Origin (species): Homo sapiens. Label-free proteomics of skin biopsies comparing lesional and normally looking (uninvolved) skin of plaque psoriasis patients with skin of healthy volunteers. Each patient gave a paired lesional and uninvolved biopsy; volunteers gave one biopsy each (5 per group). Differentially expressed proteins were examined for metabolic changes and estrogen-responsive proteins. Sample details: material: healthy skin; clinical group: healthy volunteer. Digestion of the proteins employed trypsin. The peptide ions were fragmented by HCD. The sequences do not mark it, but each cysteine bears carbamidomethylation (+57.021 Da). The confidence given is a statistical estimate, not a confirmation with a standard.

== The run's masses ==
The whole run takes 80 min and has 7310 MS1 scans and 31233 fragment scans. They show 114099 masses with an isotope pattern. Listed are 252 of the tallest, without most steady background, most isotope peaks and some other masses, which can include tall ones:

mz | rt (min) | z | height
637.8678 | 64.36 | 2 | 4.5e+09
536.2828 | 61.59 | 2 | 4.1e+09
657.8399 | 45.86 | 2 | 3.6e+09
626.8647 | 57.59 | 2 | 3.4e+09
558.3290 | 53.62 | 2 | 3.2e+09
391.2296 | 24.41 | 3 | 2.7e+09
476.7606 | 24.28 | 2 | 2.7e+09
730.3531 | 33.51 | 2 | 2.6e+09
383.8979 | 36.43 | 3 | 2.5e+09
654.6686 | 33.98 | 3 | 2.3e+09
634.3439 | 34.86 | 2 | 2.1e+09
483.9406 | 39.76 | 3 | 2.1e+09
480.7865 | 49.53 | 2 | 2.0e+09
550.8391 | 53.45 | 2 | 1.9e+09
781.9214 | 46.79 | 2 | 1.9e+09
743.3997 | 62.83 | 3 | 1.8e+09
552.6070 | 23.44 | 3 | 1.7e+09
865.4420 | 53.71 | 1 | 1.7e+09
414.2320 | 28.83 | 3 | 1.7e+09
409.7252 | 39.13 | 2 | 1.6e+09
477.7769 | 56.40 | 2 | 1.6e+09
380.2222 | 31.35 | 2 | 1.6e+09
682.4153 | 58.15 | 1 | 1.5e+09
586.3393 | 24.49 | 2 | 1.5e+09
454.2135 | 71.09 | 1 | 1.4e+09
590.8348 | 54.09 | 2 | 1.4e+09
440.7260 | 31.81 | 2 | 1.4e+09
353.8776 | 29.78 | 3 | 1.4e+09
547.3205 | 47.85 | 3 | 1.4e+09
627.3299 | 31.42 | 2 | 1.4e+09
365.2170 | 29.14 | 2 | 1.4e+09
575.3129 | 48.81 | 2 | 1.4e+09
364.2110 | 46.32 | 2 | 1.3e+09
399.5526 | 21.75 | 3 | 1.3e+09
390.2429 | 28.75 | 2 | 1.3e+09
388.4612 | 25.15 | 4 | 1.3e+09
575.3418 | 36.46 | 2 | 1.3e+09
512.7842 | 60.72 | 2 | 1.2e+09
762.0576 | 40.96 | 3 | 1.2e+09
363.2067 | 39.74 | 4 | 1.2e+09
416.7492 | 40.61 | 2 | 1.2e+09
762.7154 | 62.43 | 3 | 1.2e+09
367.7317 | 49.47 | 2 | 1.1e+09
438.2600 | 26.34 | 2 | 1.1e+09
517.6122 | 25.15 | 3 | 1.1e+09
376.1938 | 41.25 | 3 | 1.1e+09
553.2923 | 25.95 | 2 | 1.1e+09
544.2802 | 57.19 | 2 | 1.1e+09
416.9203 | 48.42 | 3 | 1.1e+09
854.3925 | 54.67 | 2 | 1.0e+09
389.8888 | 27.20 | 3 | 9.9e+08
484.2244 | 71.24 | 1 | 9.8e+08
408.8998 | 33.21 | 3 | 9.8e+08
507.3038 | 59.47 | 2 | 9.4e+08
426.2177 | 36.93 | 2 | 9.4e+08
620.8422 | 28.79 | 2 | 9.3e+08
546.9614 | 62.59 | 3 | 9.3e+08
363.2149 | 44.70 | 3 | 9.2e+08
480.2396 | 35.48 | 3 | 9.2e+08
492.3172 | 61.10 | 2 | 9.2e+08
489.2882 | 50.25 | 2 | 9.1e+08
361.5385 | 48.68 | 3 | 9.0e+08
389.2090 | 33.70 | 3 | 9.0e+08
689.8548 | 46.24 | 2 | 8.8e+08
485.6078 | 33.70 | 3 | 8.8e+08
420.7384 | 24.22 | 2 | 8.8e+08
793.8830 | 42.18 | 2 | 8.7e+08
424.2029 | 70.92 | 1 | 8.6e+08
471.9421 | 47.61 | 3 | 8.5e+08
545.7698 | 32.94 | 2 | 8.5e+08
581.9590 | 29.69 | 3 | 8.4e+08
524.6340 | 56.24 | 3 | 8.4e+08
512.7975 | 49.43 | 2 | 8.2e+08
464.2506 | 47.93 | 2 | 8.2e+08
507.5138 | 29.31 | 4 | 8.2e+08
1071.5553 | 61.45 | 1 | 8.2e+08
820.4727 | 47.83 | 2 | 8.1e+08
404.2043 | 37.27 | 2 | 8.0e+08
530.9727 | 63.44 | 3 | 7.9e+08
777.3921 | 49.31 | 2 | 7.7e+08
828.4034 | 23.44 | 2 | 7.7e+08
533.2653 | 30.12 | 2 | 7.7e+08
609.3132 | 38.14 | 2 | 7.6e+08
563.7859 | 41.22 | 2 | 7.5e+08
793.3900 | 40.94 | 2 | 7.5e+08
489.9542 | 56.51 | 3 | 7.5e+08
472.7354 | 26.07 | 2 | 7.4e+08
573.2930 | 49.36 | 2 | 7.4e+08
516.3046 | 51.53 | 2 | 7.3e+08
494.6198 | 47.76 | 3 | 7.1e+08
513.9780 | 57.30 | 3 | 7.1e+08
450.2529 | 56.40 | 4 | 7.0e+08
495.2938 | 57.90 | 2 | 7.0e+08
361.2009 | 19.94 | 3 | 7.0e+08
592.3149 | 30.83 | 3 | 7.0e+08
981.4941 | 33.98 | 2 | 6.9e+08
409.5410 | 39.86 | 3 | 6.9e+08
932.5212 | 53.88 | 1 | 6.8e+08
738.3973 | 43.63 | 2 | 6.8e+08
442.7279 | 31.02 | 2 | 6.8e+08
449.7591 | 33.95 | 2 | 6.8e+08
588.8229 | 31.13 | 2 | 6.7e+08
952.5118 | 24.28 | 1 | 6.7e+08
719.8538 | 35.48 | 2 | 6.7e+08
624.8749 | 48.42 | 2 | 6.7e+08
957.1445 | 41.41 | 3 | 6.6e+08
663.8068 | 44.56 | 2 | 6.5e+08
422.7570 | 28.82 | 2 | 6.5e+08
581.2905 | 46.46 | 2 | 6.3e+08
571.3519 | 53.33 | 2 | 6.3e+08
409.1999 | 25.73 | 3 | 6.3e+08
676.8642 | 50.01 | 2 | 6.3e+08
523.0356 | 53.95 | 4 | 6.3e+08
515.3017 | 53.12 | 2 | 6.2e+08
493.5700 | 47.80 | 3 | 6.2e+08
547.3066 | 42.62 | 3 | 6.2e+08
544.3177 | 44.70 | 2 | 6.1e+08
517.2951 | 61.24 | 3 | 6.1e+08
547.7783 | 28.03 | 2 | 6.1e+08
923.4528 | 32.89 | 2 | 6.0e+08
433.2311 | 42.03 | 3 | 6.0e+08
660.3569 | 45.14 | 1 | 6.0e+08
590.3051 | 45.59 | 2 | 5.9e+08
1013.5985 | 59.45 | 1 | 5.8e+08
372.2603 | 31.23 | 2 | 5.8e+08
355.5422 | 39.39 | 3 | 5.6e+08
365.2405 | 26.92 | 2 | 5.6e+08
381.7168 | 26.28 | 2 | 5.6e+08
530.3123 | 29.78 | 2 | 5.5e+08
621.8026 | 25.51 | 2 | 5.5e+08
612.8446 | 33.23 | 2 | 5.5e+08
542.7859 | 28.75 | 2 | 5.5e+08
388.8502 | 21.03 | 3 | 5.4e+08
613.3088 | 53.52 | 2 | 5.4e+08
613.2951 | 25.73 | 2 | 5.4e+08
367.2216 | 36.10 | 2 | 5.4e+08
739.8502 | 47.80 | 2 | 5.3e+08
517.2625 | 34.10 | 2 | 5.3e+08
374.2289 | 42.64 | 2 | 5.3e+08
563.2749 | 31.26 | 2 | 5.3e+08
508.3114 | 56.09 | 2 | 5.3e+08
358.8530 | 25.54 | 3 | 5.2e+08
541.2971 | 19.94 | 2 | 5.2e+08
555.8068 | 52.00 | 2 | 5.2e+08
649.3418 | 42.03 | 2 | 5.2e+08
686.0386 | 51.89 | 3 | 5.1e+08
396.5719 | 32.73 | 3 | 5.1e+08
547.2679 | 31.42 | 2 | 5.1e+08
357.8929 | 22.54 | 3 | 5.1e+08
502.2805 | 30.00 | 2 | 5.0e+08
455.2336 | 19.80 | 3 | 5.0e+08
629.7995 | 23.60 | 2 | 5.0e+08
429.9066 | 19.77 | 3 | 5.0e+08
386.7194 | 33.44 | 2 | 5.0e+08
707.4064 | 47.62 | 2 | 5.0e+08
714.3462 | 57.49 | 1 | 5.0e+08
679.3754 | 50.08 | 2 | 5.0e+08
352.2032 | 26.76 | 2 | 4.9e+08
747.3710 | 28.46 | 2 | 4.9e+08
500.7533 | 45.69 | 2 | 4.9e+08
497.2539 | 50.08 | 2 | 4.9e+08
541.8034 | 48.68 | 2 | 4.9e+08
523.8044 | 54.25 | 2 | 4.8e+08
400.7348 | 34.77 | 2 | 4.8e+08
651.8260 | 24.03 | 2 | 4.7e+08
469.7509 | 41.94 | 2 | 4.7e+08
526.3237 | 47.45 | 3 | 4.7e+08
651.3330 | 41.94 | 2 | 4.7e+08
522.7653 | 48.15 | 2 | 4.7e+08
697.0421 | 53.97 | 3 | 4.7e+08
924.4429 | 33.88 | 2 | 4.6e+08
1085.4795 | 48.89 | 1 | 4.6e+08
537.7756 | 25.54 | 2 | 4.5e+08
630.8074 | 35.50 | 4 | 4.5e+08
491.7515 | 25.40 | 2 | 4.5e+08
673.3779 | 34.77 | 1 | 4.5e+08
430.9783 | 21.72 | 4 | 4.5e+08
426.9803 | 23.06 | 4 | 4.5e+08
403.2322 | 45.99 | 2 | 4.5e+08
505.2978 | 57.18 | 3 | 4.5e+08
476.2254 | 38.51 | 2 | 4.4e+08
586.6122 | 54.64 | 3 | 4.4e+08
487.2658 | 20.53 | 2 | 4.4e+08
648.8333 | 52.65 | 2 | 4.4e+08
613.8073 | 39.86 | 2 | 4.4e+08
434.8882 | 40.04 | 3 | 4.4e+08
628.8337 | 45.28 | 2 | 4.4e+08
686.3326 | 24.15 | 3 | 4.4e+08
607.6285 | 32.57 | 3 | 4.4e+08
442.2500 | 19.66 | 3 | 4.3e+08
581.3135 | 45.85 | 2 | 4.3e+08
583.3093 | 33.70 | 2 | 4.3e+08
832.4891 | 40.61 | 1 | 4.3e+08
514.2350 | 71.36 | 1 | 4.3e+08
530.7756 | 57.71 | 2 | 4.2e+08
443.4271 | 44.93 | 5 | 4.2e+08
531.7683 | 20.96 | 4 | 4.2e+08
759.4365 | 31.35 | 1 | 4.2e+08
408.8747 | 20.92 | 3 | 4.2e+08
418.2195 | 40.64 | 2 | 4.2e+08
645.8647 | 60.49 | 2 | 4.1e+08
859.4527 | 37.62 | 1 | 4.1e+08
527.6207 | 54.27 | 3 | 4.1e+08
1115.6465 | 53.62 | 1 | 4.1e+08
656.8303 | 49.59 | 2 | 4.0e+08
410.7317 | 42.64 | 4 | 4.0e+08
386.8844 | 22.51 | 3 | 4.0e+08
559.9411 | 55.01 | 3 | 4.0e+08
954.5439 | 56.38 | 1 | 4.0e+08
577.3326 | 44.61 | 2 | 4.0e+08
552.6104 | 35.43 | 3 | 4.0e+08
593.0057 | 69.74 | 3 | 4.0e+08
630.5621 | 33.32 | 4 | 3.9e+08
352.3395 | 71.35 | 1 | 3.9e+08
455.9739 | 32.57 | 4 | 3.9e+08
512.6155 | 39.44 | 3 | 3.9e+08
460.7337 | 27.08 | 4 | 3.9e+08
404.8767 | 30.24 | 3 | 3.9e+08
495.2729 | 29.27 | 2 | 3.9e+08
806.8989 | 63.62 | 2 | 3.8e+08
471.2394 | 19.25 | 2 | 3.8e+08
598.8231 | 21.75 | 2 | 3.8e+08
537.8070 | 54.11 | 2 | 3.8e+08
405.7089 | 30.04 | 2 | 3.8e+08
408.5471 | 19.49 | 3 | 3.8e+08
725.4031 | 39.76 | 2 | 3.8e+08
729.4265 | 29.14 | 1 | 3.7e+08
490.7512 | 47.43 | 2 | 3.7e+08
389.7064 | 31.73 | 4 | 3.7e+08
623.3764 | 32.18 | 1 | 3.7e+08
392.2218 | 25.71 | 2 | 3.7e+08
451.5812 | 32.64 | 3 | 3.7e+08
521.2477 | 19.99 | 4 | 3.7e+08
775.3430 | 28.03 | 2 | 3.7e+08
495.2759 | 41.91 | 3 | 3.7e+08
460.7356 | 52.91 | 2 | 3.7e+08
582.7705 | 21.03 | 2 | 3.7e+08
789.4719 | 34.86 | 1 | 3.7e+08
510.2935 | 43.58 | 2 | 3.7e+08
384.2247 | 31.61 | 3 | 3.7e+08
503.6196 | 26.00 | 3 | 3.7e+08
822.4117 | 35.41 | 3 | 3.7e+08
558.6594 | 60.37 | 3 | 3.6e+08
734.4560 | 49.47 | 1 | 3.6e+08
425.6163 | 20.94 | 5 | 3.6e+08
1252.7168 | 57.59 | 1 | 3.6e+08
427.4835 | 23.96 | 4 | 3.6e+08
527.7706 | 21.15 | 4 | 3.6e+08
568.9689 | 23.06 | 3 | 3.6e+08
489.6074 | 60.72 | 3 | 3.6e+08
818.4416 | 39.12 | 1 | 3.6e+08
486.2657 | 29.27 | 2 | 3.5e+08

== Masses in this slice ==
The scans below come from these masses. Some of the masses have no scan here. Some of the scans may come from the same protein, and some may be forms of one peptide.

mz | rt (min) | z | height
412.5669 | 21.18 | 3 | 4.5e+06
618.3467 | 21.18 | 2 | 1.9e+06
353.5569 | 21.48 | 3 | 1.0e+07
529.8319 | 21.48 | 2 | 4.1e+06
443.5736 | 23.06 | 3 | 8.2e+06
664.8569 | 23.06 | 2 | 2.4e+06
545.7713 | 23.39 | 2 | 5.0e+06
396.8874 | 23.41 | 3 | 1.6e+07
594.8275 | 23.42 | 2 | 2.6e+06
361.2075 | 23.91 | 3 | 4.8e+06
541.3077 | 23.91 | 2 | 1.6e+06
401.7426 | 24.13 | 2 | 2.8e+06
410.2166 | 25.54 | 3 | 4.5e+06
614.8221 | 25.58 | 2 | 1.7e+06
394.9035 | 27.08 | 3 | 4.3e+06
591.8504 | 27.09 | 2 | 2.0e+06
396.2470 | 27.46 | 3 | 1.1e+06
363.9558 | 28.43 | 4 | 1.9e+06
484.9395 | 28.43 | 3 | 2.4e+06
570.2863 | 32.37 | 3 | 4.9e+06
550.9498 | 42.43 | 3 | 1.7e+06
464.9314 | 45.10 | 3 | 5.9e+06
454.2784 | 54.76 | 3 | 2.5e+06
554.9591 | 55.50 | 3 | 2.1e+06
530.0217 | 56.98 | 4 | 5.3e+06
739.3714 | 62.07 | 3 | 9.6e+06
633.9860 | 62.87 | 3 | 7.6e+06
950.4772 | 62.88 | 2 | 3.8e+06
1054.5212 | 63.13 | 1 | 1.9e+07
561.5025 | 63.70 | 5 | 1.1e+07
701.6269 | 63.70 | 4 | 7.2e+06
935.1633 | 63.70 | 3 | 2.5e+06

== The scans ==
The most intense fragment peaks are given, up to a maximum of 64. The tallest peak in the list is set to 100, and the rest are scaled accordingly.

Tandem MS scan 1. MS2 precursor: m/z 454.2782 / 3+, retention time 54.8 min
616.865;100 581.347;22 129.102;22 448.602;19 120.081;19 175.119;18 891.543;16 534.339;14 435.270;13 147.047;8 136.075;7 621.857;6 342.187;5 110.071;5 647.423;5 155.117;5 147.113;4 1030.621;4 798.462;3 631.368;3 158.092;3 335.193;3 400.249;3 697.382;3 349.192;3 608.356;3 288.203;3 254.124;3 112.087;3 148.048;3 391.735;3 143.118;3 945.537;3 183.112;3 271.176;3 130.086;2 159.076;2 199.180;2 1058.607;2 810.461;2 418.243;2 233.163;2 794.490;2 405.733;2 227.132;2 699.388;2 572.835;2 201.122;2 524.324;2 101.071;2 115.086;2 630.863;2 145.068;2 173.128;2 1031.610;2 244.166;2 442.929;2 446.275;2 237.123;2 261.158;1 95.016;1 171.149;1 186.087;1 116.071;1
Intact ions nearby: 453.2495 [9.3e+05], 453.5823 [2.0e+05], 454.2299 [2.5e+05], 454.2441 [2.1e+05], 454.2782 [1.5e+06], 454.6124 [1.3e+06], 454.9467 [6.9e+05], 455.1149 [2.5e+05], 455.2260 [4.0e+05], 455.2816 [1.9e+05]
Peak annotations: 175.119 = y1 | 288.203 = y2 | 435.270 = y3 | 534.339 = y4 | 647.423 = y5 | 794.490 = y6 | 891.543 = y7 | 446.275 = y7^2 | 524.324 = y8^2 | 581.347 = y9^2 | 616.865 = y10^2 | 158.092 = y1-NH3 | 271.176 = y2-NH3 | 418.243 = y3-NH3 | 1030.621 = y8-NH3 | 572.835 = y9-NH3^2 | 608.356 = y10-NH3^2 | 183.112 = b2-NH3 | 227.132 = b4-NH3^2 | 697.382 = b6-NH3 | 349.192 = b6-NH3^2 | 810.461 = b7-NH3 | 405.733 = b7-NH3^2 | 448.602 = precursor-NH3^3 | 186.087 = internal-AN | 233.163 = internal-FL-CO | 261.158 = internal-FL | 342.187 = internal-ANR | 112.087 = immonium R-NH3 | 120.081 = immonium F
Candidate peptides:
1. KANRPFLVFIR	confident, 99%
From: Antithrombin-III (SERPINC1, P01008)

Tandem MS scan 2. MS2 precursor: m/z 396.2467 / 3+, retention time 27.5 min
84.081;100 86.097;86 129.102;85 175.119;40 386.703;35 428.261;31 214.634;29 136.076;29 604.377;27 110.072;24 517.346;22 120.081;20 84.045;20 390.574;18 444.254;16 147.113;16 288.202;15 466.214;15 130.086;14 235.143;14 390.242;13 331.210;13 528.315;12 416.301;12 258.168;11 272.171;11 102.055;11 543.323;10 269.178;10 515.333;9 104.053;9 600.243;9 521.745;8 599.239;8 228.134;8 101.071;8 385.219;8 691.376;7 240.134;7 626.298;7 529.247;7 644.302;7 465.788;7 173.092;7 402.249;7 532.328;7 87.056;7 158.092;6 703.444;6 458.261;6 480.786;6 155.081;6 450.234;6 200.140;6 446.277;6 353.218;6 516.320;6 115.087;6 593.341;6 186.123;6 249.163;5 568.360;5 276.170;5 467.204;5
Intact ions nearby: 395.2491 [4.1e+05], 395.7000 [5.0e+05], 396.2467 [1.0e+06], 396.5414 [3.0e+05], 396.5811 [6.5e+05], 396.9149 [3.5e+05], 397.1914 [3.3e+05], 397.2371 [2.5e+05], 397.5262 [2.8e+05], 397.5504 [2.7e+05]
Peak annotations: 175.119 = y1 | 288.202 = y2 | 416.301 = y3 | 517.346 = y4 | 604.377 = y5 | 703.444 = y6 | 465.788 = y8^2 | 158.092 = y1-NH3 | 200.140 = y3-NH3^2 | 240.134 = b2-NH3 | 120.081 = b2-H2O^2 | 353.218 = b3-NH3 | 101.071 = a1 | 390.242 = precursor-H2O^3 | 390.574 = precursor-NH3^3 | 84.045 = immonium Q-NH3 | 84.081 = immonium K-NH3 | 86.097 = immonium L/I | 87.056 = immonium N
Candidate peptides:
1. QKLNVSTKLR	confident, 99%
From: Myosin-11 (MYH11, P35749)

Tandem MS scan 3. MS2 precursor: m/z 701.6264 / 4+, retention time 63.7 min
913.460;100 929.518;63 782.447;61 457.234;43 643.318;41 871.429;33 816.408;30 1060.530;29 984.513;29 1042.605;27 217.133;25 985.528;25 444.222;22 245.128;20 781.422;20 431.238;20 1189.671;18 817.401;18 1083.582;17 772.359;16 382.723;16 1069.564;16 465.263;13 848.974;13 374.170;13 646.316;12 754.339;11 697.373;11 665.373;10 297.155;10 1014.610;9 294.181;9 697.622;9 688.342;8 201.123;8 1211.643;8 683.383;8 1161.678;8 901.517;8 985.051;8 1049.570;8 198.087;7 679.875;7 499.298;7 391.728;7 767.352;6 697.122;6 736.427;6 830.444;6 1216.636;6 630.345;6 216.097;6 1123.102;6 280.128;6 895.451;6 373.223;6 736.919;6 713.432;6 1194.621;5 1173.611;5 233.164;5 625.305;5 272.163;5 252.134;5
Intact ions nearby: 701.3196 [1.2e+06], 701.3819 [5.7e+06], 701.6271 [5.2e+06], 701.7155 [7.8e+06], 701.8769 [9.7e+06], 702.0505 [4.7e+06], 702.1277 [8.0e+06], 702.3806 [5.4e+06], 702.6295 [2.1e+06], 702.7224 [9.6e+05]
Peak annotations: 294.181 = y2 | 431.238 = y3 | 643.318 = y5 | 772.359 = y6 | 871.429 = y7 | 984.513 = y8 | 1083.582 = y9 | 1211.643 = y10 | 848.974 = y14^2 | 985.051 = y17^2 | 1049.570 = y18^2 | 1123.102 = y19^2 | 781.422 = y20^3 | 830.444 = y21^3 | 216.097 = b2 | 625.305 = y5-H2O | 1194.621 = y10-NH3 | 198.087 = b2-H2O | 297.155 = b3-H2O | 444.222 = b4-H2O | 688.342 = b6-H2O | 697.122 = precursor-H2O^4 | 697.373 = precursor-NH3^4 | 373.223 = internal-KPF | 374.170 = internal-PFE | 646.316 = internal-PFESGK | 713.432 = internal-PFKIQV | 697.622 = precursor-NH3^4 iso1
Candidate peptides:
1. QSVFPFESGKPFKIQVLVEPDHFK	confident, 99%
From: Galectin-3 (LGALS3, P17931)
Further peaks fit a co-eluting peptide: RTVAAPSVFIFPPSDEQLK [z=3] - 499.298 = b5 | 683.383 = b7 | 782.447 = b8 | 816.408 = y7 | 913.460 = y8 | 929.518 = b9 | 1042.605 = b10 | 1060.530 = y9 | 1173.611 = y10 | 1189.671 = b11

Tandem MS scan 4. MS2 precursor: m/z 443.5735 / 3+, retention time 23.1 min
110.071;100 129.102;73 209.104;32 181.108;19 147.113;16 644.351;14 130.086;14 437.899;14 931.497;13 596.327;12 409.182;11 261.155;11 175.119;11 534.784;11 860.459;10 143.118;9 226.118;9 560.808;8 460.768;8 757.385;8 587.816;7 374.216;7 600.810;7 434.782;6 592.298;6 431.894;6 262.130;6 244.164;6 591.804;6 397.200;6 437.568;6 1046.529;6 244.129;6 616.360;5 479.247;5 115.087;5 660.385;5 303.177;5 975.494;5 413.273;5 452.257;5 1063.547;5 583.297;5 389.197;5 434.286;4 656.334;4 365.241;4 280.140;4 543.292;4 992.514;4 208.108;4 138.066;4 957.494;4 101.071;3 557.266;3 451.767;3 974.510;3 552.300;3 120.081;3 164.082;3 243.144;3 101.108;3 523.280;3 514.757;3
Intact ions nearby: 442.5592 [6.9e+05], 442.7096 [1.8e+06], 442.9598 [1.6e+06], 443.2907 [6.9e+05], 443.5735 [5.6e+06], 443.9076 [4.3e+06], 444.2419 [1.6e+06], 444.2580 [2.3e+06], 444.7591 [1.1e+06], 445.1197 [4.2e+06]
Peak annotations: 147.113 = y1 | 261.155 = y2 | 460.768 = y7^2 | 560.808 = y9^2 | 596.327 = y10^2 | 209.104 = b2 | 280.140 = b3 | 409.182 = b4 | 397.200 = b7^2 | 534.784 = b9^2 | 591.804 = b10^2 | 129.102 = y1-H2O | 130.086 = y1-NH3 | 243.144 = y2-H2O | 244.129 = y2-NH3 | 451.767 = y7-H2O^2 | 452.257 = y7-NH3^2 | 552.300 = y9-NH3^2 | 587.816 = y10-NH3^2 | 262.130 = b3-H2O | 181.108 = a2 | 437.568 = precursor-H2O^3 | 437.899 = precursor-NH3^3 | 101.108 = immonium K | 110.071 = immonium H | 120.081 = immonium F
Candidate peptides:
1. HAAELRDFKNK	confident, 99%
From: Olfactomedin-like protein 3 (OLFML3, Q9NRN5)

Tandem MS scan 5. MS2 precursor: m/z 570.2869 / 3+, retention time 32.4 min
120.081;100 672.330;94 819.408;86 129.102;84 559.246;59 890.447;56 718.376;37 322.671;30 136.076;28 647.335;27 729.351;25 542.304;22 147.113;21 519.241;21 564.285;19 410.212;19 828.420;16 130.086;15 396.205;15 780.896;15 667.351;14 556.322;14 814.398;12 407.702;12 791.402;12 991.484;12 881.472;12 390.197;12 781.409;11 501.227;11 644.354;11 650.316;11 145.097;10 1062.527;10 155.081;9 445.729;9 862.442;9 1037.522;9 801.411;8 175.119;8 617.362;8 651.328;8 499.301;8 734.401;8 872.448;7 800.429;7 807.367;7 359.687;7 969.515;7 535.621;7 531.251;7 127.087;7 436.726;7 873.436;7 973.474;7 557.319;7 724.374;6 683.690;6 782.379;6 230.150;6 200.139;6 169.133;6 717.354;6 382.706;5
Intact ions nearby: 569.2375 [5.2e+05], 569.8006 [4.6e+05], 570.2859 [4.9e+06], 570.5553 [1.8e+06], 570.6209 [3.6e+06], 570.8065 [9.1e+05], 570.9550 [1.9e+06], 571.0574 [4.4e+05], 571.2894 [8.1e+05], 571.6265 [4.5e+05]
Peak annotations: 147.113 = y1 | 390.197 = y3 | 519.241 = y4 | 647.335 = y5 | 718.376 = y6 | 359.687 = y6^2 | 410.212 = y7^2 | 1037.522 = y9 | 559.246 = b5 | 672.330 = b6 | 819.408 = b7 | 890.447 = b8 | 445.729 = b8^2 | 991.484 = b9 | 1062.527 = b10 | 717.354 = b13^2 | 129.102 = y1-H2O | 130.086 = y1-NH3 | 501.227 = y4-H2O | 801.411 = y7-H2O | 872.448 = y8-H2O | 873.436 = y8-NH3 | 436.726 = y8-H2O^2 | 973.474 = b9-H2O | 651.328 = b12-H2O^2 | 531.251 = a5 | 791.402 = a7 | 862.442 = a8 | 564.285 = precursor-H2O^3 | 200.139 = internal-AK | 120.081 = immonium F
Candidate peptides:
1. ASRDEIFATAKENEK	confident, 99%
From: Myosin-11 (MYH11, P35749)

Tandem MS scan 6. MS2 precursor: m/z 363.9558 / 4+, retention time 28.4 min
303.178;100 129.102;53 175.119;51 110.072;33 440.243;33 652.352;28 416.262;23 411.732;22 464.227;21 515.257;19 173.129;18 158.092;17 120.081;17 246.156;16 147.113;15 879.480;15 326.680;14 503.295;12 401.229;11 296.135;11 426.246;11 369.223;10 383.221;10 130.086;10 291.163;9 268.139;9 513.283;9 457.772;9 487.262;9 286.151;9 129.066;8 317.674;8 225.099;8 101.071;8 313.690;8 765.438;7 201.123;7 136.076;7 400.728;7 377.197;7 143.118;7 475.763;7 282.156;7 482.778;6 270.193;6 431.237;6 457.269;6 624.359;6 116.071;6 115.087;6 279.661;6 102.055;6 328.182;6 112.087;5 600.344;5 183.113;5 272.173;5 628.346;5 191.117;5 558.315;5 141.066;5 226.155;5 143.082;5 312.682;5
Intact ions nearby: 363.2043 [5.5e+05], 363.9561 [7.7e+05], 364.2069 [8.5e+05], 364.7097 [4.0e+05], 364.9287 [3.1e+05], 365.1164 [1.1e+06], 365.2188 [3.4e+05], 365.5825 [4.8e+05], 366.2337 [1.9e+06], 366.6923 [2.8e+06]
Peak annotations: 175.119 = y1 | 246.156 = y2 | 303.178 = y3 | 416.262 = y4 | 503.295 = y5 | 401.229 = y9^2 | 270.193 = b2 | 291.163 = b5^2 | 652.352 = b6 | 326.680 = b6^2 | 765.438 = b7 | 383.221 = b7^2 | 411.732 = b8^2 | 879.480 = b9 | 440.243 = b9^2 | 475.763 = b10^2 | 158.092 = y1-NH3 | 286.151 = y3-NH3 | 282.156 = b5-H2O^2 | 317.674 = b6-H2O^2 | 431.237 = b9-H2O^2 | 624.359 = a6 | 101.071 = internal-GA-CO | 129.066 = internal-GA | 173.129 = internal-SL-CO | 183.113 = internal-SL-H2O | 201.123 = internal-SL | 225.099 = internal-HS | 110.072 = immonium H | 112.087 = immonium R-NH3
Candidate peptides:
1. LRHSSALGGASLGAR	confident, 99%
From: N-acetyl-D-glucosamine kinase (NAGK, Q9UJ70)

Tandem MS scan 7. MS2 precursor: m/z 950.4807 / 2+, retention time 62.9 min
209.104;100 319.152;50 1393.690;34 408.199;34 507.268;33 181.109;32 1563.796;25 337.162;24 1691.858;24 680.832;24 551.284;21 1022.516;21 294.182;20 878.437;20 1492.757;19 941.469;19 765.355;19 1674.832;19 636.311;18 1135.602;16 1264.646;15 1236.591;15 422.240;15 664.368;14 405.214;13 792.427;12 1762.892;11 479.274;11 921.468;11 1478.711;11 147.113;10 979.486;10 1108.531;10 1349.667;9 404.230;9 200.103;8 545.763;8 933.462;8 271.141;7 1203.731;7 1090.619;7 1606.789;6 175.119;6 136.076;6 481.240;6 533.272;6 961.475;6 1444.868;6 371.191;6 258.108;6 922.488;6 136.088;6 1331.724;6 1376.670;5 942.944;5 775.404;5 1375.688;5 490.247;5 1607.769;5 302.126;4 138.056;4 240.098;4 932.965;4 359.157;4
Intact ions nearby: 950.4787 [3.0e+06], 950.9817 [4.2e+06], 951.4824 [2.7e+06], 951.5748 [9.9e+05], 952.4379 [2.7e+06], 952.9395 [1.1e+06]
Peak annotations: 147.113 = y1 | 294.182 = y2 | 422.240 = y3 | 551.284 = y4 | 664.368 = y5 | 792.427 = y6 | 921.468 = y7 | 1022.516 = y8 | 1135.602 = y9 | 1264.646 = y10 | 1393.690 = y11 | 1492.757 = y12 | 1563.796 = y13 | 1691.858 = y14 | 1762.892 = y15 | 209.104 = b2 | 337.162 = b3 | 408.199 = b4 | 507.268 = b5 | 636.311 = b6 | 765.355 = b7 | 878.437 = b8 | 979.486 = b9 | 490.247 = b9^2 | 1108.531 = b10 | 1236.591 = b11 | 1349.667 = b12 | 1478.711 = b13 | 1606.789 = b14 | 404.230 = y3-H2O | 405.214 = y3-NH3 | 533.272 = y4-H2O | 775.404 = y6-NH3 | 1375.688 = y11-H2O | 1376.670 = y11-NH3 | 1674.832 = y14-NH3 | 319.152 = b3-H2O | 961.475 = b9-H2O | 481.240 = b9-H2O^2 | 545.763 = b10-H2O^2 | 181.109 = a2 | 479.274 = a5 | 941.469 = precursor-H2O^2 | 200.103 = internal-AQ | 240.098 = internal-EQ-H2O | 258.108 = internal-EQ | 271.141 = internal-AQA | 359.157 = internal-TEQ | 371.191 = internal-EQL
Candidate peptides:
1. HAQAVEELTEQLEQFK	confident, 99%
From: Myosin-11 (MYH11, P35749)

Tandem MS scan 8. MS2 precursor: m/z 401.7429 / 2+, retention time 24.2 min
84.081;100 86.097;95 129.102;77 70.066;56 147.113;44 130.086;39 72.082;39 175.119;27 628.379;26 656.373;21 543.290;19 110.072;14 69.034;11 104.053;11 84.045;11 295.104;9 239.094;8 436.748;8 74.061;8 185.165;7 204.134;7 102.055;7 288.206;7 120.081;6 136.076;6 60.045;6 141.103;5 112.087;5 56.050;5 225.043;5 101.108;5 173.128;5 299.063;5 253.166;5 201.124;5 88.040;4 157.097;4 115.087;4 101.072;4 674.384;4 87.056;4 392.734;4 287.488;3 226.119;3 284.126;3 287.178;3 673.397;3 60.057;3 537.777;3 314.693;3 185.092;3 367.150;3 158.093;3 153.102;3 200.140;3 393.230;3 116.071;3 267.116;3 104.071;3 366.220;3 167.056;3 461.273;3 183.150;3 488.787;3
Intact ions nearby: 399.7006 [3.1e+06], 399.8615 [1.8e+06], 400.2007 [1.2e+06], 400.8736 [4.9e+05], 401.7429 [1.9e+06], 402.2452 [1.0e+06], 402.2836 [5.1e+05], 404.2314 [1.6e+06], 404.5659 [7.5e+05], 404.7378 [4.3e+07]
Peak annotations: nothing assigned
Candidate peptides: unknown

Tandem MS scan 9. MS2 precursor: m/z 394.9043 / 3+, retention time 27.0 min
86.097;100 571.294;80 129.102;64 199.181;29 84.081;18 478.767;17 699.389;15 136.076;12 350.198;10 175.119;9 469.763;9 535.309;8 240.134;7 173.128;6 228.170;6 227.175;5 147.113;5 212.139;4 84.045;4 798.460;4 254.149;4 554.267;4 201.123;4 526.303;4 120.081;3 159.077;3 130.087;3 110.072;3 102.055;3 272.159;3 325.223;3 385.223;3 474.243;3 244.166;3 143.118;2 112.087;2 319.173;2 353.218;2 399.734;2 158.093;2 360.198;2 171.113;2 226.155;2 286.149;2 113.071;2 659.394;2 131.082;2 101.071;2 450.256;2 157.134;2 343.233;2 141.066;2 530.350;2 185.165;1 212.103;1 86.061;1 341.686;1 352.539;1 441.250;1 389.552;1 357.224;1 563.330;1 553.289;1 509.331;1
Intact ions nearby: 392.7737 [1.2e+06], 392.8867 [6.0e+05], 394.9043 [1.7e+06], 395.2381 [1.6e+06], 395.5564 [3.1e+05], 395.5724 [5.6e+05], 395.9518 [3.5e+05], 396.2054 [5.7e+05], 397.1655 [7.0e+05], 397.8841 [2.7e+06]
Peak annotations: 175.119 = y1 | 360.198 = y3 | 474.243 = y4 | 571.294 = y5 | 286.149 = y5^2 | 699.389 = y6 | 350.198 = y6^2 | 798.460 = y7 | 399.734 = y7^2 | 450.256 = y8^2 | 478.767 = y9^2 | 535.309 = y10^2 | 227.175 = b2 | 158.093 = y1-NH3 | 554.267 = y5-NH3 | 341.686 = y6-NH3^2 | 441.250 = y8-H2O^2 | 469.763 = y9-H2O^2 | 526.303 = y10-H2O^2 | 199.181 = a2 | 131.082 = internal-GT-CO | 141.066 = internal-GT-H2O | 143.118 = internal-LG-CO | 159.077 = internal-GT | 171.113 = internal-LG | 173.128 = internal-TV-CO | 201.123 = internal-TV | 212.103 = internal-PN | 226.155 = internal-KP | 228.170 = internal-VK | 254.149 = internal-LGT-H2O | 272.159 = internal-LGT | 325.223 = internal-VKP | 84.081 = immonium K-NH3 | 86.097 = immonium L/I | 112.087 = immonium R-NH3
Candidate peptides:
1. ILGTVKPNANR	confident, 99%
From: Galectin-3 (LGALS3, P17931)

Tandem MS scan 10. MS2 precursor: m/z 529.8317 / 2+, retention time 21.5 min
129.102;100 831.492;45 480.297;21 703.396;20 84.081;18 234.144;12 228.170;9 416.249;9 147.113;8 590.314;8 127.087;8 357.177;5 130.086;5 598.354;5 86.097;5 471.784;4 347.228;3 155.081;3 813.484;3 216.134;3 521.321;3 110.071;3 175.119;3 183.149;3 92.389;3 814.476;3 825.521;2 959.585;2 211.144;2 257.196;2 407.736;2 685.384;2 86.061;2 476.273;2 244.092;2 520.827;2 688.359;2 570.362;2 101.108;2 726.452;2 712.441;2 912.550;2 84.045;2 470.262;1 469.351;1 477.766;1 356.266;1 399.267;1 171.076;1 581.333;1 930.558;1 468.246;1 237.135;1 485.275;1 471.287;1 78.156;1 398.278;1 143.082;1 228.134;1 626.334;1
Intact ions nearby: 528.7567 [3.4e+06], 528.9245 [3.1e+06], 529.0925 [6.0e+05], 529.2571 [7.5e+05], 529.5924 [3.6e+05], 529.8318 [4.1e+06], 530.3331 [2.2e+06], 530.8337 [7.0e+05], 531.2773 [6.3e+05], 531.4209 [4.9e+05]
Peak annotations: 147.113 = y1 | 234.144 = y2 | 347.228 = y3 | 476.273 = y4 | 590.314 = y5 | 703.396 = y6 | 831.492 = y7 | 416.249 = y7^2 | 959.585 = y8 | 480.297 = y8^2 | 228.170 = b2 | 356.266 = b3 | 469.351 = b4 | 712.441 = b6 | 825.521 = b7 | 912.550 = b8 | 129.102 = y1-H2O | 130.086 = y1-NH3 | 216.134 = y2-H2O | 685.384 = y6-H2O | 813.484 = y7-H2O | 407.736 = y7-NH3^2 | 471.287 = y8-H2O^2 | 471.784 = y8-NH3^2 | 211.144 = b2-NH3 | 520.827 = precursor-H2O^2 | 521.321 = precursor-NH3^2 | 228.134 = internal-LN | 244.092 = internal-NE | 257.196 = internal-KK | 357.177 = internal-LNE | 470.262 = internal-LNEI | 485.275 = internal-KLNE | 84.045 = immonium E-H2O | 84.081 = immonium K-NH3 | 86.097 = immonium L/I | 101.108 = immonium K
Candidate peptides:
1. VKKLNEISK	confident, 99%
From: Galectin-3 (LGALS3, P17931)

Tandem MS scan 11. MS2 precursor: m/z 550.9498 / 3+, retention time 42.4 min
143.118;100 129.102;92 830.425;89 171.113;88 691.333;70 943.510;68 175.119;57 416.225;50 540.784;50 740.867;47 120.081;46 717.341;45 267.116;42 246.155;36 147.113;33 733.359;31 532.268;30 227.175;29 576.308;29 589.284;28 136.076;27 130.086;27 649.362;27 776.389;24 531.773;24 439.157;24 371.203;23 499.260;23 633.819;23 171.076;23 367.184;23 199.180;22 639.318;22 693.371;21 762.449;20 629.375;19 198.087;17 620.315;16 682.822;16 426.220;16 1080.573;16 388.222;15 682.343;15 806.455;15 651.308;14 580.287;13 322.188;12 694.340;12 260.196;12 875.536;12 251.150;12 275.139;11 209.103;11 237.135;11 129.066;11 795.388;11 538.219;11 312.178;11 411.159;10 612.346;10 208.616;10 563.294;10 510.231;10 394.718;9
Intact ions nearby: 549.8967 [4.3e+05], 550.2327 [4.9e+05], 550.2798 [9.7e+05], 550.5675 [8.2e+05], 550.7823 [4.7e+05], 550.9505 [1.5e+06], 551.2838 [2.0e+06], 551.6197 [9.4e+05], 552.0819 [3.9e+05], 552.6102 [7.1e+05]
Peak annotations: 175.119 = y1 | 312.178 = y2 | 426.220 = y3 | 589.284 = y4 | 717.341 = y5 | 830.425 = y6 | 943.510 = y7 | 1080.573 = y8 | 540.784 = y8^2 | 576.308 = y9^2 | 633.819 = y10^2 | 691.333 = y11^2 | 740.867 = y12^2 | 776.389 = y13^2 | 171.113 = b2 | 682.822 = y11-NH3^2 | 143.118 = a2 | 199.180 = internal-LL-CO | 209.103 = internal-AH | 227.175 = internal-LL | 251.150 = internal-HL | 322.188 = internal-AHL | 439.157 = internal-N[Deamidated]DAH | 136.076 = immonium Y
Candidate peptides:
1. VAVN[Deamidated]DAHLLQYNHR	confident, 99%
From: Galectin-3 (LGALS3, P17931)

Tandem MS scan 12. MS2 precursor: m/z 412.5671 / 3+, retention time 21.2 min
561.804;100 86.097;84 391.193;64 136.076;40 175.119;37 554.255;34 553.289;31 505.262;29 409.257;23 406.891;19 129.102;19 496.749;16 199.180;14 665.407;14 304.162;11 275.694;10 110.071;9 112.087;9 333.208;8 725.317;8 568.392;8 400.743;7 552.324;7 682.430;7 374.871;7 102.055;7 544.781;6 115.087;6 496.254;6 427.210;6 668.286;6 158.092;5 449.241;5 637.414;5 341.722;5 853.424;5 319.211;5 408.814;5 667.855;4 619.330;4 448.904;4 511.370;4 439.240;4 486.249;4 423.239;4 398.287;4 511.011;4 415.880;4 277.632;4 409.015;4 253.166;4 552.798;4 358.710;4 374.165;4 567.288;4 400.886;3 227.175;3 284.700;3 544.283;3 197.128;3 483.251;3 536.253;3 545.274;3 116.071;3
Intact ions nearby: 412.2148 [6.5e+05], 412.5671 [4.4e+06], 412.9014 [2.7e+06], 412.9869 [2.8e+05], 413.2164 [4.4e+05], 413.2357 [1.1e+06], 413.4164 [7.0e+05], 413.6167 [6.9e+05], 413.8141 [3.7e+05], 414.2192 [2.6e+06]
Peak annotations: 175.119 = y1 | 304.162 = y2 | 391.193 = y3 | 554.255 = y4 | 277.632 = y4^2 | 725.317 = y6 | 427.210 = y7^2 | 505.262 = y8^2 | 561.804 = y9^2 | 374.871 = y9^3 | 227.175 = b2 | 511.370 = b4 | 568.392 = b5 | 284.700 = b5^2 | 682.430 = b6 | 341.722 = b6^2 | 158.092 = y1-NH3 | 374.165 = y3-NH3 | 496.254 = y8-H2O^2 | 496.749 = y8-NH3^2 | 552.798 = y9-H2O^2 | 553.289 = y9-NH3^2 | 275.694 = b5-H2O^2 | 665.407 = b6-NH3 | 333.208 = b6-NH3^2 | 199.180 = a2 | 406.891 = precursor-NH3^3 | 398.287 = internal-LRK | 86.097 = immonium L/I | 102.055 = immonium E | 112.087 = immonium R-NH3 | 136.076 = immonium Y
Candidate peptides:
1. LLRKGNYSER	confident, 99%
From: Histone H2A type 1-B/E (H2AC4, P04908) (or a close relative)

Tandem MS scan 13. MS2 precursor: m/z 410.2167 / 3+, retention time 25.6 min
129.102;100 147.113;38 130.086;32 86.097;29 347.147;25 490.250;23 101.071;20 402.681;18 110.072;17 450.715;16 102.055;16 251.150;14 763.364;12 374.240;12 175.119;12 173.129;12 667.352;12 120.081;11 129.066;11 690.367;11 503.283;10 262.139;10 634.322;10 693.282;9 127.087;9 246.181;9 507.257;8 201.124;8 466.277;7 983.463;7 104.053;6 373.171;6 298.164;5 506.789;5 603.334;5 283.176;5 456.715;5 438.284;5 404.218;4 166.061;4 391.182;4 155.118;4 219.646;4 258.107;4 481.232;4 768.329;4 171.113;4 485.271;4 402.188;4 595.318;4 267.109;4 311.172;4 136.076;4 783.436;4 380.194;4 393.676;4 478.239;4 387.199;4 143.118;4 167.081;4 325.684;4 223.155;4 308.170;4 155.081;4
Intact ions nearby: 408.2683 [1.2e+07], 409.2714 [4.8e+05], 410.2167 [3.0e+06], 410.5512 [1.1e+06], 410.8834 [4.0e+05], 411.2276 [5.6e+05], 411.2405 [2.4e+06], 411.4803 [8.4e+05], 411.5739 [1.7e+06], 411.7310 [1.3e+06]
Peak annotations: 147.113 = y1 | 246.181 = y2 | 374.240 = y4 | 503.283 = y5 | 634.322 = y6 | 763.364 = y7 | 450.715 = y8^2 | 507.257 = y9^2 | 466.277 = b4 | 595.318 = b5 | 298.164 = b5^2 | 456.715 = b8^2 | 983.463 = b9 | 129.102 = y1-H2O | 130.086 = y1-NH3 | 485.271 = y5-H2O | 438.284 = a4 | 404.218 = precursor-H2O^3 | 258.107 = internal-EGA | 380.194 = internal-LHE | 86.097 = immonium L/I | 102.055 = immonium E | 104.053 = immonium M | 110.072 = immonium H
Candidate peptides:
1. SKLHEMEGAVK	confident, 99%
From: Myosin-11 (MYH11, P35749)

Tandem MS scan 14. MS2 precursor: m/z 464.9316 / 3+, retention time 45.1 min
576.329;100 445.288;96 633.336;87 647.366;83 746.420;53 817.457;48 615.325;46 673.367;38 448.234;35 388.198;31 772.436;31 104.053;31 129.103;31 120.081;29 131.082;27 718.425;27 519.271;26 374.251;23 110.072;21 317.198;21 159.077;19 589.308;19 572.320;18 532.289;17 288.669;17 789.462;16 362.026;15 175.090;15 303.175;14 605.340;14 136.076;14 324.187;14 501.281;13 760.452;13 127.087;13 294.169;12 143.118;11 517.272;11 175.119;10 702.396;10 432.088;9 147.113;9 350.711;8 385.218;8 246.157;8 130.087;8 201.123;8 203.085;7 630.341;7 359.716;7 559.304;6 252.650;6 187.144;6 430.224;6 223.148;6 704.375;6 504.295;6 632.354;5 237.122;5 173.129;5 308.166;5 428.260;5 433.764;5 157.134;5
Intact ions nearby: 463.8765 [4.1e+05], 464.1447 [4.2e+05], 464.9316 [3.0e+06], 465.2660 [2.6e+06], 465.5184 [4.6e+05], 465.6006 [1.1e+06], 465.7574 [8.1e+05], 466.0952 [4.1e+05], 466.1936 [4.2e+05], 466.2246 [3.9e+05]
Peak annotations: 147.113 = y1 | 374.251 = y3 | 445.288 = y4 | 223.148 = y4^2 | 576.329 = y5 | 288.669 = y5^2 | 647.366 = y6 | 324.187 = y6^2 | 760.452 = y7 | 385.218 = b3 | 532.289 = b4 | 633.336 = b5 | 746.420 = b6 | 817.457 = b7 | 129.103 = y1-H2O | 130.087 = y1-NH3 | 428.260 = y4-NH3 | 559.304 = y5-NH3 | 630.341 = y6-NH3 | 127.087 = b2-NH3^2 | 615.325 = b5-H2O | 308.166 = b5-H2O^2 | 504.295 = a4 | 605.340 = a5 | 718.425 = a6 | 789.462 = a7 | 175.090 = internal-AM-CO | 203.085 = internal-AM | 430.224 = internal-MAAR | 104.053 = immonium M | 120.081 = immonium F
Candidate peptides:
1. LRDFTLAMAARK	confident, 99%
From: Olfactomedin-like protein 3 (OLFML3, Q9NRN5)

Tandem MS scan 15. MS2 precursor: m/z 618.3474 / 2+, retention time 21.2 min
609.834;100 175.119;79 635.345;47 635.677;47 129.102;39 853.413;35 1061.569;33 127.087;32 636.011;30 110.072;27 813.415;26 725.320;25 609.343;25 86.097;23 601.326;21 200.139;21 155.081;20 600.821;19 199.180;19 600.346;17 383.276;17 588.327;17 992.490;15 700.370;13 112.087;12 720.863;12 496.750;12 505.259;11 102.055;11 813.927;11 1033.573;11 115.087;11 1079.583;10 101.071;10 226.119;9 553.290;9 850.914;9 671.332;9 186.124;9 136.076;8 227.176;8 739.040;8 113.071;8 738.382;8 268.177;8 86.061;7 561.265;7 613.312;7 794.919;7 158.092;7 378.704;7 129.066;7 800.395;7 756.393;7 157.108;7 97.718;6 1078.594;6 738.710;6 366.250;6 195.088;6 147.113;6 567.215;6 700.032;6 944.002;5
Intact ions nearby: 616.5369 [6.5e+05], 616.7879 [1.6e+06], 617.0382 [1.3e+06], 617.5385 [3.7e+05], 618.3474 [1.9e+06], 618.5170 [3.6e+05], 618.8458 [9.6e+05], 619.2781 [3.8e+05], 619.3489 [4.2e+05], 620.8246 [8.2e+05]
The same neutral mass as scan 12, at another charge and at about the same time. The peaks in common include that scan's b2, y1, y6 and y8^2.
Peak annotations: 175.119 = y1 | 725.320 = y6 | 853.413 = y7 | 505.259 = y8^2 | 227.176 = b2 | 383.276 = b3 | 1061.569 = b9 | 157.108 = y1-H2O | 158.092 = y1-NH3 | 992.490 = y8-NH3 | 496.750 = y8-NH3^2 | 553.290 = y9-NH3^2 | 366.250 = b3-NH3 | 199.180 = a2 | 1033.573 = a9 | 609.343 = precursor-H2O^2 | 609.834 = precursor-NH3^2 | 186.124 = internal-KG | 86.097 = immonium L/I | 102.055 = immonium E | 112.087 = immonium R-NH3 | 136.076 = immonium Y
Candidate peptides:
1. LLRKGNYSER	probable, 90%
From: Histone H2A type 1-B/E (H2AC4, P04908) (or a close relative)

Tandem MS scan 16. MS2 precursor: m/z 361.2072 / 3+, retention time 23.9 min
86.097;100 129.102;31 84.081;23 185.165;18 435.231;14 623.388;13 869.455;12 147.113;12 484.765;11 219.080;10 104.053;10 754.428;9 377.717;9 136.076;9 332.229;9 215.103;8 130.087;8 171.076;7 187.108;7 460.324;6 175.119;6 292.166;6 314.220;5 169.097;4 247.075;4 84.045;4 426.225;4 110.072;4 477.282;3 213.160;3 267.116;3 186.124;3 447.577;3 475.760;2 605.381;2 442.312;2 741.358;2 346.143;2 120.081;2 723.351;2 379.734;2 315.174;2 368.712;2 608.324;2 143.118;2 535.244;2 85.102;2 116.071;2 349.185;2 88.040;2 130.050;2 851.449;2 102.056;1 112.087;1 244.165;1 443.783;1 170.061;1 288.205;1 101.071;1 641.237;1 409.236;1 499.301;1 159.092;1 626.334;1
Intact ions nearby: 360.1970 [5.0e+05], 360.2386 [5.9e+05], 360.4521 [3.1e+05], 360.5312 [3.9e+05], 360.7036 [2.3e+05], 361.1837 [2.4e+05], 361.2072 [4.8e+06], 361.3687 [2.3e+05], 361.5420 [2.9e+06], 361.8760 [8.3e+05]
Peak annotations: 147.113 = y1 | 332.229 = y3 | 460.324 = y4 | 623.388 = y5 | 754.428 = y6 | 377.717 = y6^2 | 869.455 = y7 | 435.231 = y7^2 | 484.765 = y8^2 | 213.160 = b2 | 129.102 = y1-H2O | 130.087 = y1-NH3 | 314.220 = y3-H2O | 442.312 = y4-H2O | 851.449 = y7-H2O | 426.225 = y7-H2O^2 | 475.760 = y8-H2O^2 | 185.165 = a2 | 186.124 = internal-KG | 187.108 = internal-VD-CO | 215.103 = internal-VD | 219.080 = internal-DM-CO | 247.075 = internal-DM | 292.166 = internal-YK | 346.143 = internal-VDM | 349.185 = internal-YKG | 477.282 = internal-YKGK | 84.081 = immonium K-NH3 | 86.097 = immonium L/I | 88.040 = immonium D | 104.053 = immonium M | 136.076 = immonium Y
Candidate peptides:
1. IVDMYKGKK	confident, 99%
From: Myosin-11 (MYH11, P35749)

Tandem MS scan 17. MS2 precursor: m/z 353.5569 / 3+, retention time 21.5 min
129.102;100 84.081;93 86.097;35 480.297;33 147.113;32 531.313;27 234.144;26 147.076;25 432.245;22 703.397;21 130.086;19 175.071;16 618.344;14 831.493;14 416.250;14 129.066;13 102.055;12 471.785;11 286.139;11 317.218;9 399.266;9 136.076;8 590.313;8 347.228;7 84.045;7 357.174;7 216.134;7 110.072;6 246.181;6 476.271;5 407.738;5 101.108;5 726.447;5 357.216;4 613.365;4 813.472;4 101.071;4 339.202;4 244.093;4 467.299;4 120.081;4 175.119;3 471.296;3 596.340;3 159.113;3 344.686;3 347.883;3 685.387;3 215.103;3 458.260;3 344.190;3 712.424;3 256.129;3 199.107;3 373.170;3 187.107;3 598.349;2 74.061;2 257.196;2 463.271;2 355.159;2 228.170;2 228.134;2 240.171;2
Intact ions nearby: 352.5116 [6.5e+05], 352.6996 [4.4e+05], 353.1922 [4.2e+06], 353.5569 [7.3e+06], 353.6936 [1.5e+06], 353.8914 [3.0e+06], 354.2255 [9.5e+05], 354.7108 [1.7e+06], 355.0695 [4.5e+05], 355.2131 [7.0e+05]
The same neutral mass as scan 10, at another charge and at about the same time. Shared peaks include that scan's y2, y3, y4, y5, y6, y7, y7^2 and y8^2.
Peak annotations: 147.113 = y1 | 74.061 = y1^2 | 234.144 = y2 | 347.228 = y3 | 476.271 = y4 | 590.313 = y5 | 703.397 = y6 | 831.493 = y7 | 416.250 = y7^2 | 480.297 = y8^2 | 228.170 = b2 | 129.102 = y1-H2O | 130.086 = y1-NH3 | 216.134 = y2-H2O | 458.260 = y4-H2O | 685.387 = y6-H2O | 407.738 = y7-NH3^2 | 471.296 = y8-H2O^2 | 471.785 = y8-NH3^2 | 347.883 = precursor-NH3^3 | 357.174 = internal-LNE | 84.045 = immonium E-H2O | 84.081 = immonium K-NH3 | 86.097 = immonium L/I | 101.108 = immonium K | 102.055 = immonium E
Candidate peptides:
1. VKKLNEISK	confident, 99%
From: Galectin-3 (LGALS3, P17931)

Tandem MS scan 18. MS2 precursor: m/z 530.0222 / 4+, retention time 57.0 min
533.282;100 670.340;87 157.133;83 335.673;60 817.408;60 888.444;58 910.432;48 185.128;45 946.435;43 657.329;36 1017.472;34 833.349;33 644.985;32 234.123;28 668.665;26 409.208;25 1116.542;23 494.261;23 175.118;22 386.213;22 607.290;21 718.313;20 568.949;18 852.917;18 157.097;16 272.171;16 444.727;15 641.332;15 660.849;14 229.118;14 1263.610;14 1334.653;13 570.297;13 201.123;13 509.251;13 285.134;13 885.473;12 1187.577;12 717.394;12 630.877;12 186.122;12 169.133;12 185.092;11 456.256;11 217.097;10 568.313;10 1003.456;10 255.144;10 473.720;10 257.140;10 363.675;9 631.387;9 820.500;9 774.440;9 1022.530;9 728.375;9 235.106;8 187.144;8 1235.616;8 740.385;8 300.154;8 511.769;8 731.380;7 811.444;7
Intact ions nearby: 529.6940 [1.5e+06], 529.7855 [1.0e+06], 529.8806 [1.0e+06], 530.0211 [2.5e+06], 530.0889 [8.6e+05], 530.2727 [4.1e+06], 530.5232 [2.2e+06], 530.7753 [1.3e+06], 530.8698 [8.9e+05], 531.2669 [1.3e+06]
Peak annotations: 175.118 = y1 | 272.171 = y2 | 386.213 = y3 | 533.282 = y4 | 670.340 = y5 | 335.673 = y5^2 | 817.408 = y6 | 409.208 = y6^2 | 888.444 = y7 | 444.727 = y7^2 | 494.261 = y8^2 | 852.917 = y14^2 | 568.949 = y14^3 | 910.432 = y15^2 | 607.290 = y15^3 | 644.985 = y16^3 | 668.665 = y17^3 | 185.128 = b2 | 255.144 = y2-NH3 | 157.133 = a2 | 201.123 = internal-LD-CO | 229.118 = internal-LD | 257.140 = internal-FH-CO | 285.134 = internal-FH | 300.154 = internal-ALD
Candidate peptides:
1. IALDFQRGNDVAFHFNPR	confident, 99%
From: Galectin-3 (LGALS3, P17931)

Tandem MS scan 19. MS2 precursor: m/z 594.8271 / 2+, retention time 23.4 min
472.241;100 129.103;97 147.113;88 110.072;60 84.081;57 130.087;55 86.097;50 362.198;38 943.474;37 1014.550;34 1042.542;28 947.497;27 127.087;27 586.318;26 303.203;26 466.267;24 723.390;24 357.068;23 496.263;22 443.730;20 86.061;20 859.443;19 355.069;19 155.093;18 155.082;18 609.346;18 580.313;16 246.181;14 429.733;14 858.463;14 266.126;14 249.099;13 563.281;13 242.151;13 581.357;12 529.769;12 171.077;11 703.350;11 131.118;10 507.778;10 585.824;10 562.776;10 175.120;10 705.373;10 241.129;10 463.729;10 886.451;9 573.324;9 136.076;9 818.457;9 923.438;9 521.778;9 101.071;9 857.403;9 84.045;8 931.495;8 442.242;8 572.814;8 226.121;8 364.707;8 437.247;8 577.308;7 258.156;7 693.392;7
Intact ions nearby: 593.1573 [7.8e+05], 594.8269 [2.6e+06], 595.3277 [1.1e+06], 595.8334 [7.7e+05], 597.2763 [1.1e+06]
Peak annotations: 147.113 = y1 | 246.181 = y2 | 303.203 = y3 | 466.267 = y4 | 580.313 = y5 | 693.392 = y6 | 931.495 = y8 | 258.156 = b2 | 496.263 = b4 | 609.346 = b5 | 723.390 = b6 | 362.198 = b6^2 | 886.451 = b7 | 443.730 = b7^2 | 943.474 = b8 | 472.241 = b8^2 | 1042.542 = b9 | 521.778 = b9^2 | 129.103 = y1-H2O | 130.087 = y1-NH3 | 563.281 = y5-NH3 | 241.129 = b2-NH3 | 705.373 = b6-H2O | 463.729 = b8-NH3^2 | 858.463 = a7 | 1014.550 = a9 | 585.824 = precursor-H2O^2 | 586.318 = precursor-NH3^2 | 84.081 = immonium K-NH3 | 86.097 = immonium L/I | 110.072 = immonium H | 136.076 = immonium Y
Candidate peptides:
1. TRTHINYGVK	confident, 99%
From: Trifunctional enzyme subunit alpha, mitochondrial (HADHA, P40939)

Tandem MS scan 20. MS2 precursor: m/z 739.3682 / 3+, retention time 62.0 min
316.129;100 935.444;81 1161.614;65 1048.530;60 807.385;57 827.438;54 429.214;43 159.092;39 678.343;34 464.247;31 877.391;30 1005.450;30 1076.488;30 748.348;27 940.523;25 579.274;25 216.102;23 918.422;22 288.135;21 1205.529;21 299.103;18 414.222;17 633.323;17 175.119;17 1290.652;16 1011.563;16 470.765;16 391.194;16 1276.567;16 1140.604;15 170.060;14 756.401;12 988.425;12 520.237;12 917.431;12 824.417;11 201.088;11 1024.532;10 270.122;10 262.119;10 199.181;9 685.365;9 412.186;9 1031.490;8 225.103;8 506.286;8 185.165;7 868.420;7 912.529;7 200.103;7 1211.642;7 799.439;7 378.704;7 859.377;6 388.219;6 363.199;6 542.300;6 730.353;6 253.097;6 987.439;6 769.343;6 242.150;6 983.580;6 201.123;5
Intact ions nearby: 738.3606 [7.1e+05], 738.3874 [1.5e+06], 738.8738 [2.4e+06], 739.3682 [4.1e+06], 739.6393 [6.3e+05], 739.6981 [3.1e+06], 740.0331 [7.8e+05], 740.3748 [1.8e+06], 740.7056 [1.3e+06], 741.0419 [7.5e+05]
Peak annotations: 175.119 = y1 | 391.194 = y3 | 520.237 = y4 | 633.323 = y5 | 748.348 = y6 | 877.391 = y7 | 1005.450 = y8 | 1076.488 = y9 | 1205.529 = y10 | 1276.567 = y11 | 201.123 = b2 | 685.365 = b6 | 756.401 = b7 | 378.704 = b7^2 | 827.438 = b8 | 414.222 = b8^2 | 940.523 = b9 | 470.765 = b9^2 | 1011.563 = b10 | 506.286 = b10^2 | 1140.604 = b11 | 1211.642 = b12 | 859.377 = y7-H2O | 987.439 = y8-H2O | 988.425 = y8-NH3 | 799.439 = a8 | 912.529 = a9
Candidate peptides:
1. SLREAQAALAEAQEDLESER	confident, 99%
From: Myosin-14 (MYH14, Q7Z406)

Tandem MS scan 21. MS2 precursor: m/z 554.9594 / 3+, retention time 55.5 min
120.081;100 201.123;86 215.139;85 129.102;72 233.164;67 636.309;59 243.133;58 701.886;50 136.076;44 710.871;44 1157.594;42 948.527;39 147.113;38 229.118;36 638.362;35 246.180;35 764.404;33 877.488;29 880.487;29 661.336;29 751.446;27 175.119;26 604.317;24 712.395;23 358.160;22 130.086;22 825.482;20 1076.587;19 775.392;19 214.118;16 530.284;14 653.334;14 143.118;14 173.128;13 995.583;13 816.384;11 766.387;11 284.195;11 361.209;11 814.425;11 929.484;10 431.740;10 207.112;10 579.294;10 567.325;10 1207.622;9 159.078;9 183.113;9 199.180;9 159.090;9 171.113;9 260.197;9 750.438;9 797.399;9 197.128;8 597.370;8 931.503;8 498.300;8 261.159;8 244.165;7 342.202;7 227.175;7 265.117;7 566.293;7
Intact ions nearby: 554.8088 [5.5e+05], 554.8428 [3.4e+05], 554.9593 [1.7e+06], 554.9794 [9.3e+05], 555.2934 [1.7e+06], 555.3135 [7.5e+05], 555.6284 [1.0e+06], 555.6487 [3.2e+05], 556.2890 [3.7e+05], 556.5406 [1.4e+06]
Peak annotations: 175.119 = y1 | 579.294 = y4 | 636.309 = y5 | 764.404 = y6 | 877.488 = y7 | 948.527 = y8 | 1076.587 = y9 | 1207.622 = y10 | 604.317 = y10^2 | 661.336 = y11^2 | 710.871 = y12^2 | 775.392 = y13^2 | 243.133 = b2 | 342.202 = b3 | 931.503 = y8-NH3 | 530.284 = y9-NH3^2 | 766.387 = y13-H2O^2 | 215.139 = a2 | 201.123 = internal-EV-CO | 214.118 = internal-VN | 229.118 = internal-EV | 120.081 = immonium F
Candidate peptides:
1. LEVNMQALKGQFER	confident, 99%
From: Myosin-11 (MYH11, P35749)

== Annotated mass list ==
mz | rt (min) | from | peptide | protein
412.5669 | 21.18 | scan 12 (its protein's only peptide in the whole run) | LLRKGNYSER | H2AC4 (or a close relative) (rests on one peptide)
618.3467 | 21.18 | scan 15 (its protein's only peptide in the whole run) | LLRKGNYSER | H2AC4 (or a close relative) (rests on one peptide)
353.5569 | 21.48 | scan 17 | VKKLNEISK | LGALS3
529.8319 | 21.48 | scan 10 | VKKLNEISK | LGALS3
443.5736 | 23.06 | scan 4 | HAAELRDFKNK | OLFML3
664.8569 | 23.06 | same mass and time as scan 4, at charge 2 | HAAELRDFKNK | OLFML3
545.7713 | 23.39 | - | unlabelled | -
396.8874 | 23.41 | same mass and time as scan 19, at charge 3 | TRTHINYGVK | HADHA
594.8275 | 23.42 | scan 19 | TRTHINYGVK | HADHA
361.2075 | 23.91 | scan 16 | IVDMYKGKK | MYH11
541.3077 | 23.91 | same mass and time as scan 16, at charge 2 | IVDMYKGKK | MYH11
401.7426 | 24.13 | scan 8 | unlabelled | -
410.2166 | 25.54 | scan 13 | SKLHEMEGAVK | MYH11
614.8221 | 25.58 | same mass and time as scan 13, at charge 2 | SKLHEMEGAVK | MYH11
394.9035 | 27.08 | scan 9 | ILGTVKPNANR | LGALS3
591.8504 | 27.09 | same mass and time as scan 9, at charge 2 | ILGTVKPNANR | LGALS3
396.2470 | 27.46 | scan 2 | QKLNVSTKLR | MYH11
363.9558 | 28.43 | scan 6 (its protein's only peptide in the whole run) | LRHSSALGGASLGAR | NAGK (rests on one peptide)
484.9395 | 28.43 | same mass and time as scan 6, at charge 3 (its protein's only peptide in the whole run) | LRHSSALGGASLGAR | NAGK (rests on one peptide)
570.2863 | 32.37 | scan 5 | ASRDEIFATAKENEK | MYH11
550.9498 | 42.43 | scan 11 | VAVN[Deamidated]DAHLLQYNHR | LGALS3
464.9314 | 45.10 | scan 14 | LRDFTLAMAARK | OLFML3
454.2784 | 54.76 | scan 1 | KANRPFLVFIR | SERPINC1
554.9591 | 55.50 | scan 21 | LEVNMQALKGQFER | MYH11
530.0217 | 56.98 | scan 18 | IALDFQRGNDVAFHFNPR | LGALS3
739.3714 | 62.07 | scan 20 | SLREAQAALAEAQEDLESER | MYH14
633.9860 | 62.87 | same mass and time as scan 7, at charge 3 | HAQAVEELTEQLEQFK | MYH11
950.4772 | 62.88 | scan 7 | HAQAVEELTEQLEQFK | MYH11
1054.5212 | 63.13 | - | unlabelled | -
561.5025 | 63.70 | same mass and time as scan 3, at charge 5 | QSVFPFESGKPFKIQVLVEPDHFK | LGALS3
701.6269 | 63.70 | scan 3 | QSVFPFESGKPFKIQVLVEPDHFK | LGALS3
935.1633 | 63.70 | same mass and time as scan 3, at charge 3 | QSVFPFESGKPFKIQVLVEPDHFK | LGALS3

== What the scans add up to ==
- Scans 2, 5, 7, 13, 16 and 21: 6 peptides of Myosin-11 (MYH11, P35749). These scans cover residues 138-146, 1201-1216, 1330-1339, 1565-1578, 1666-1680 and 1799-1809 of its 1972 residues.
- Scans 3, 9, 10, 11, 17 and 18: 5 peptides of Galectin-3 (LGALS3, P17931). These scans cover residues 134-162 and 187-233 of its 250 residues.
- Scans 4 and 14: 2 peptides of Olfactomedin-like protein 3 (OLFML3, Q9NRN5). These scans cover residues 51-61 and 186-197 of its 406 residues.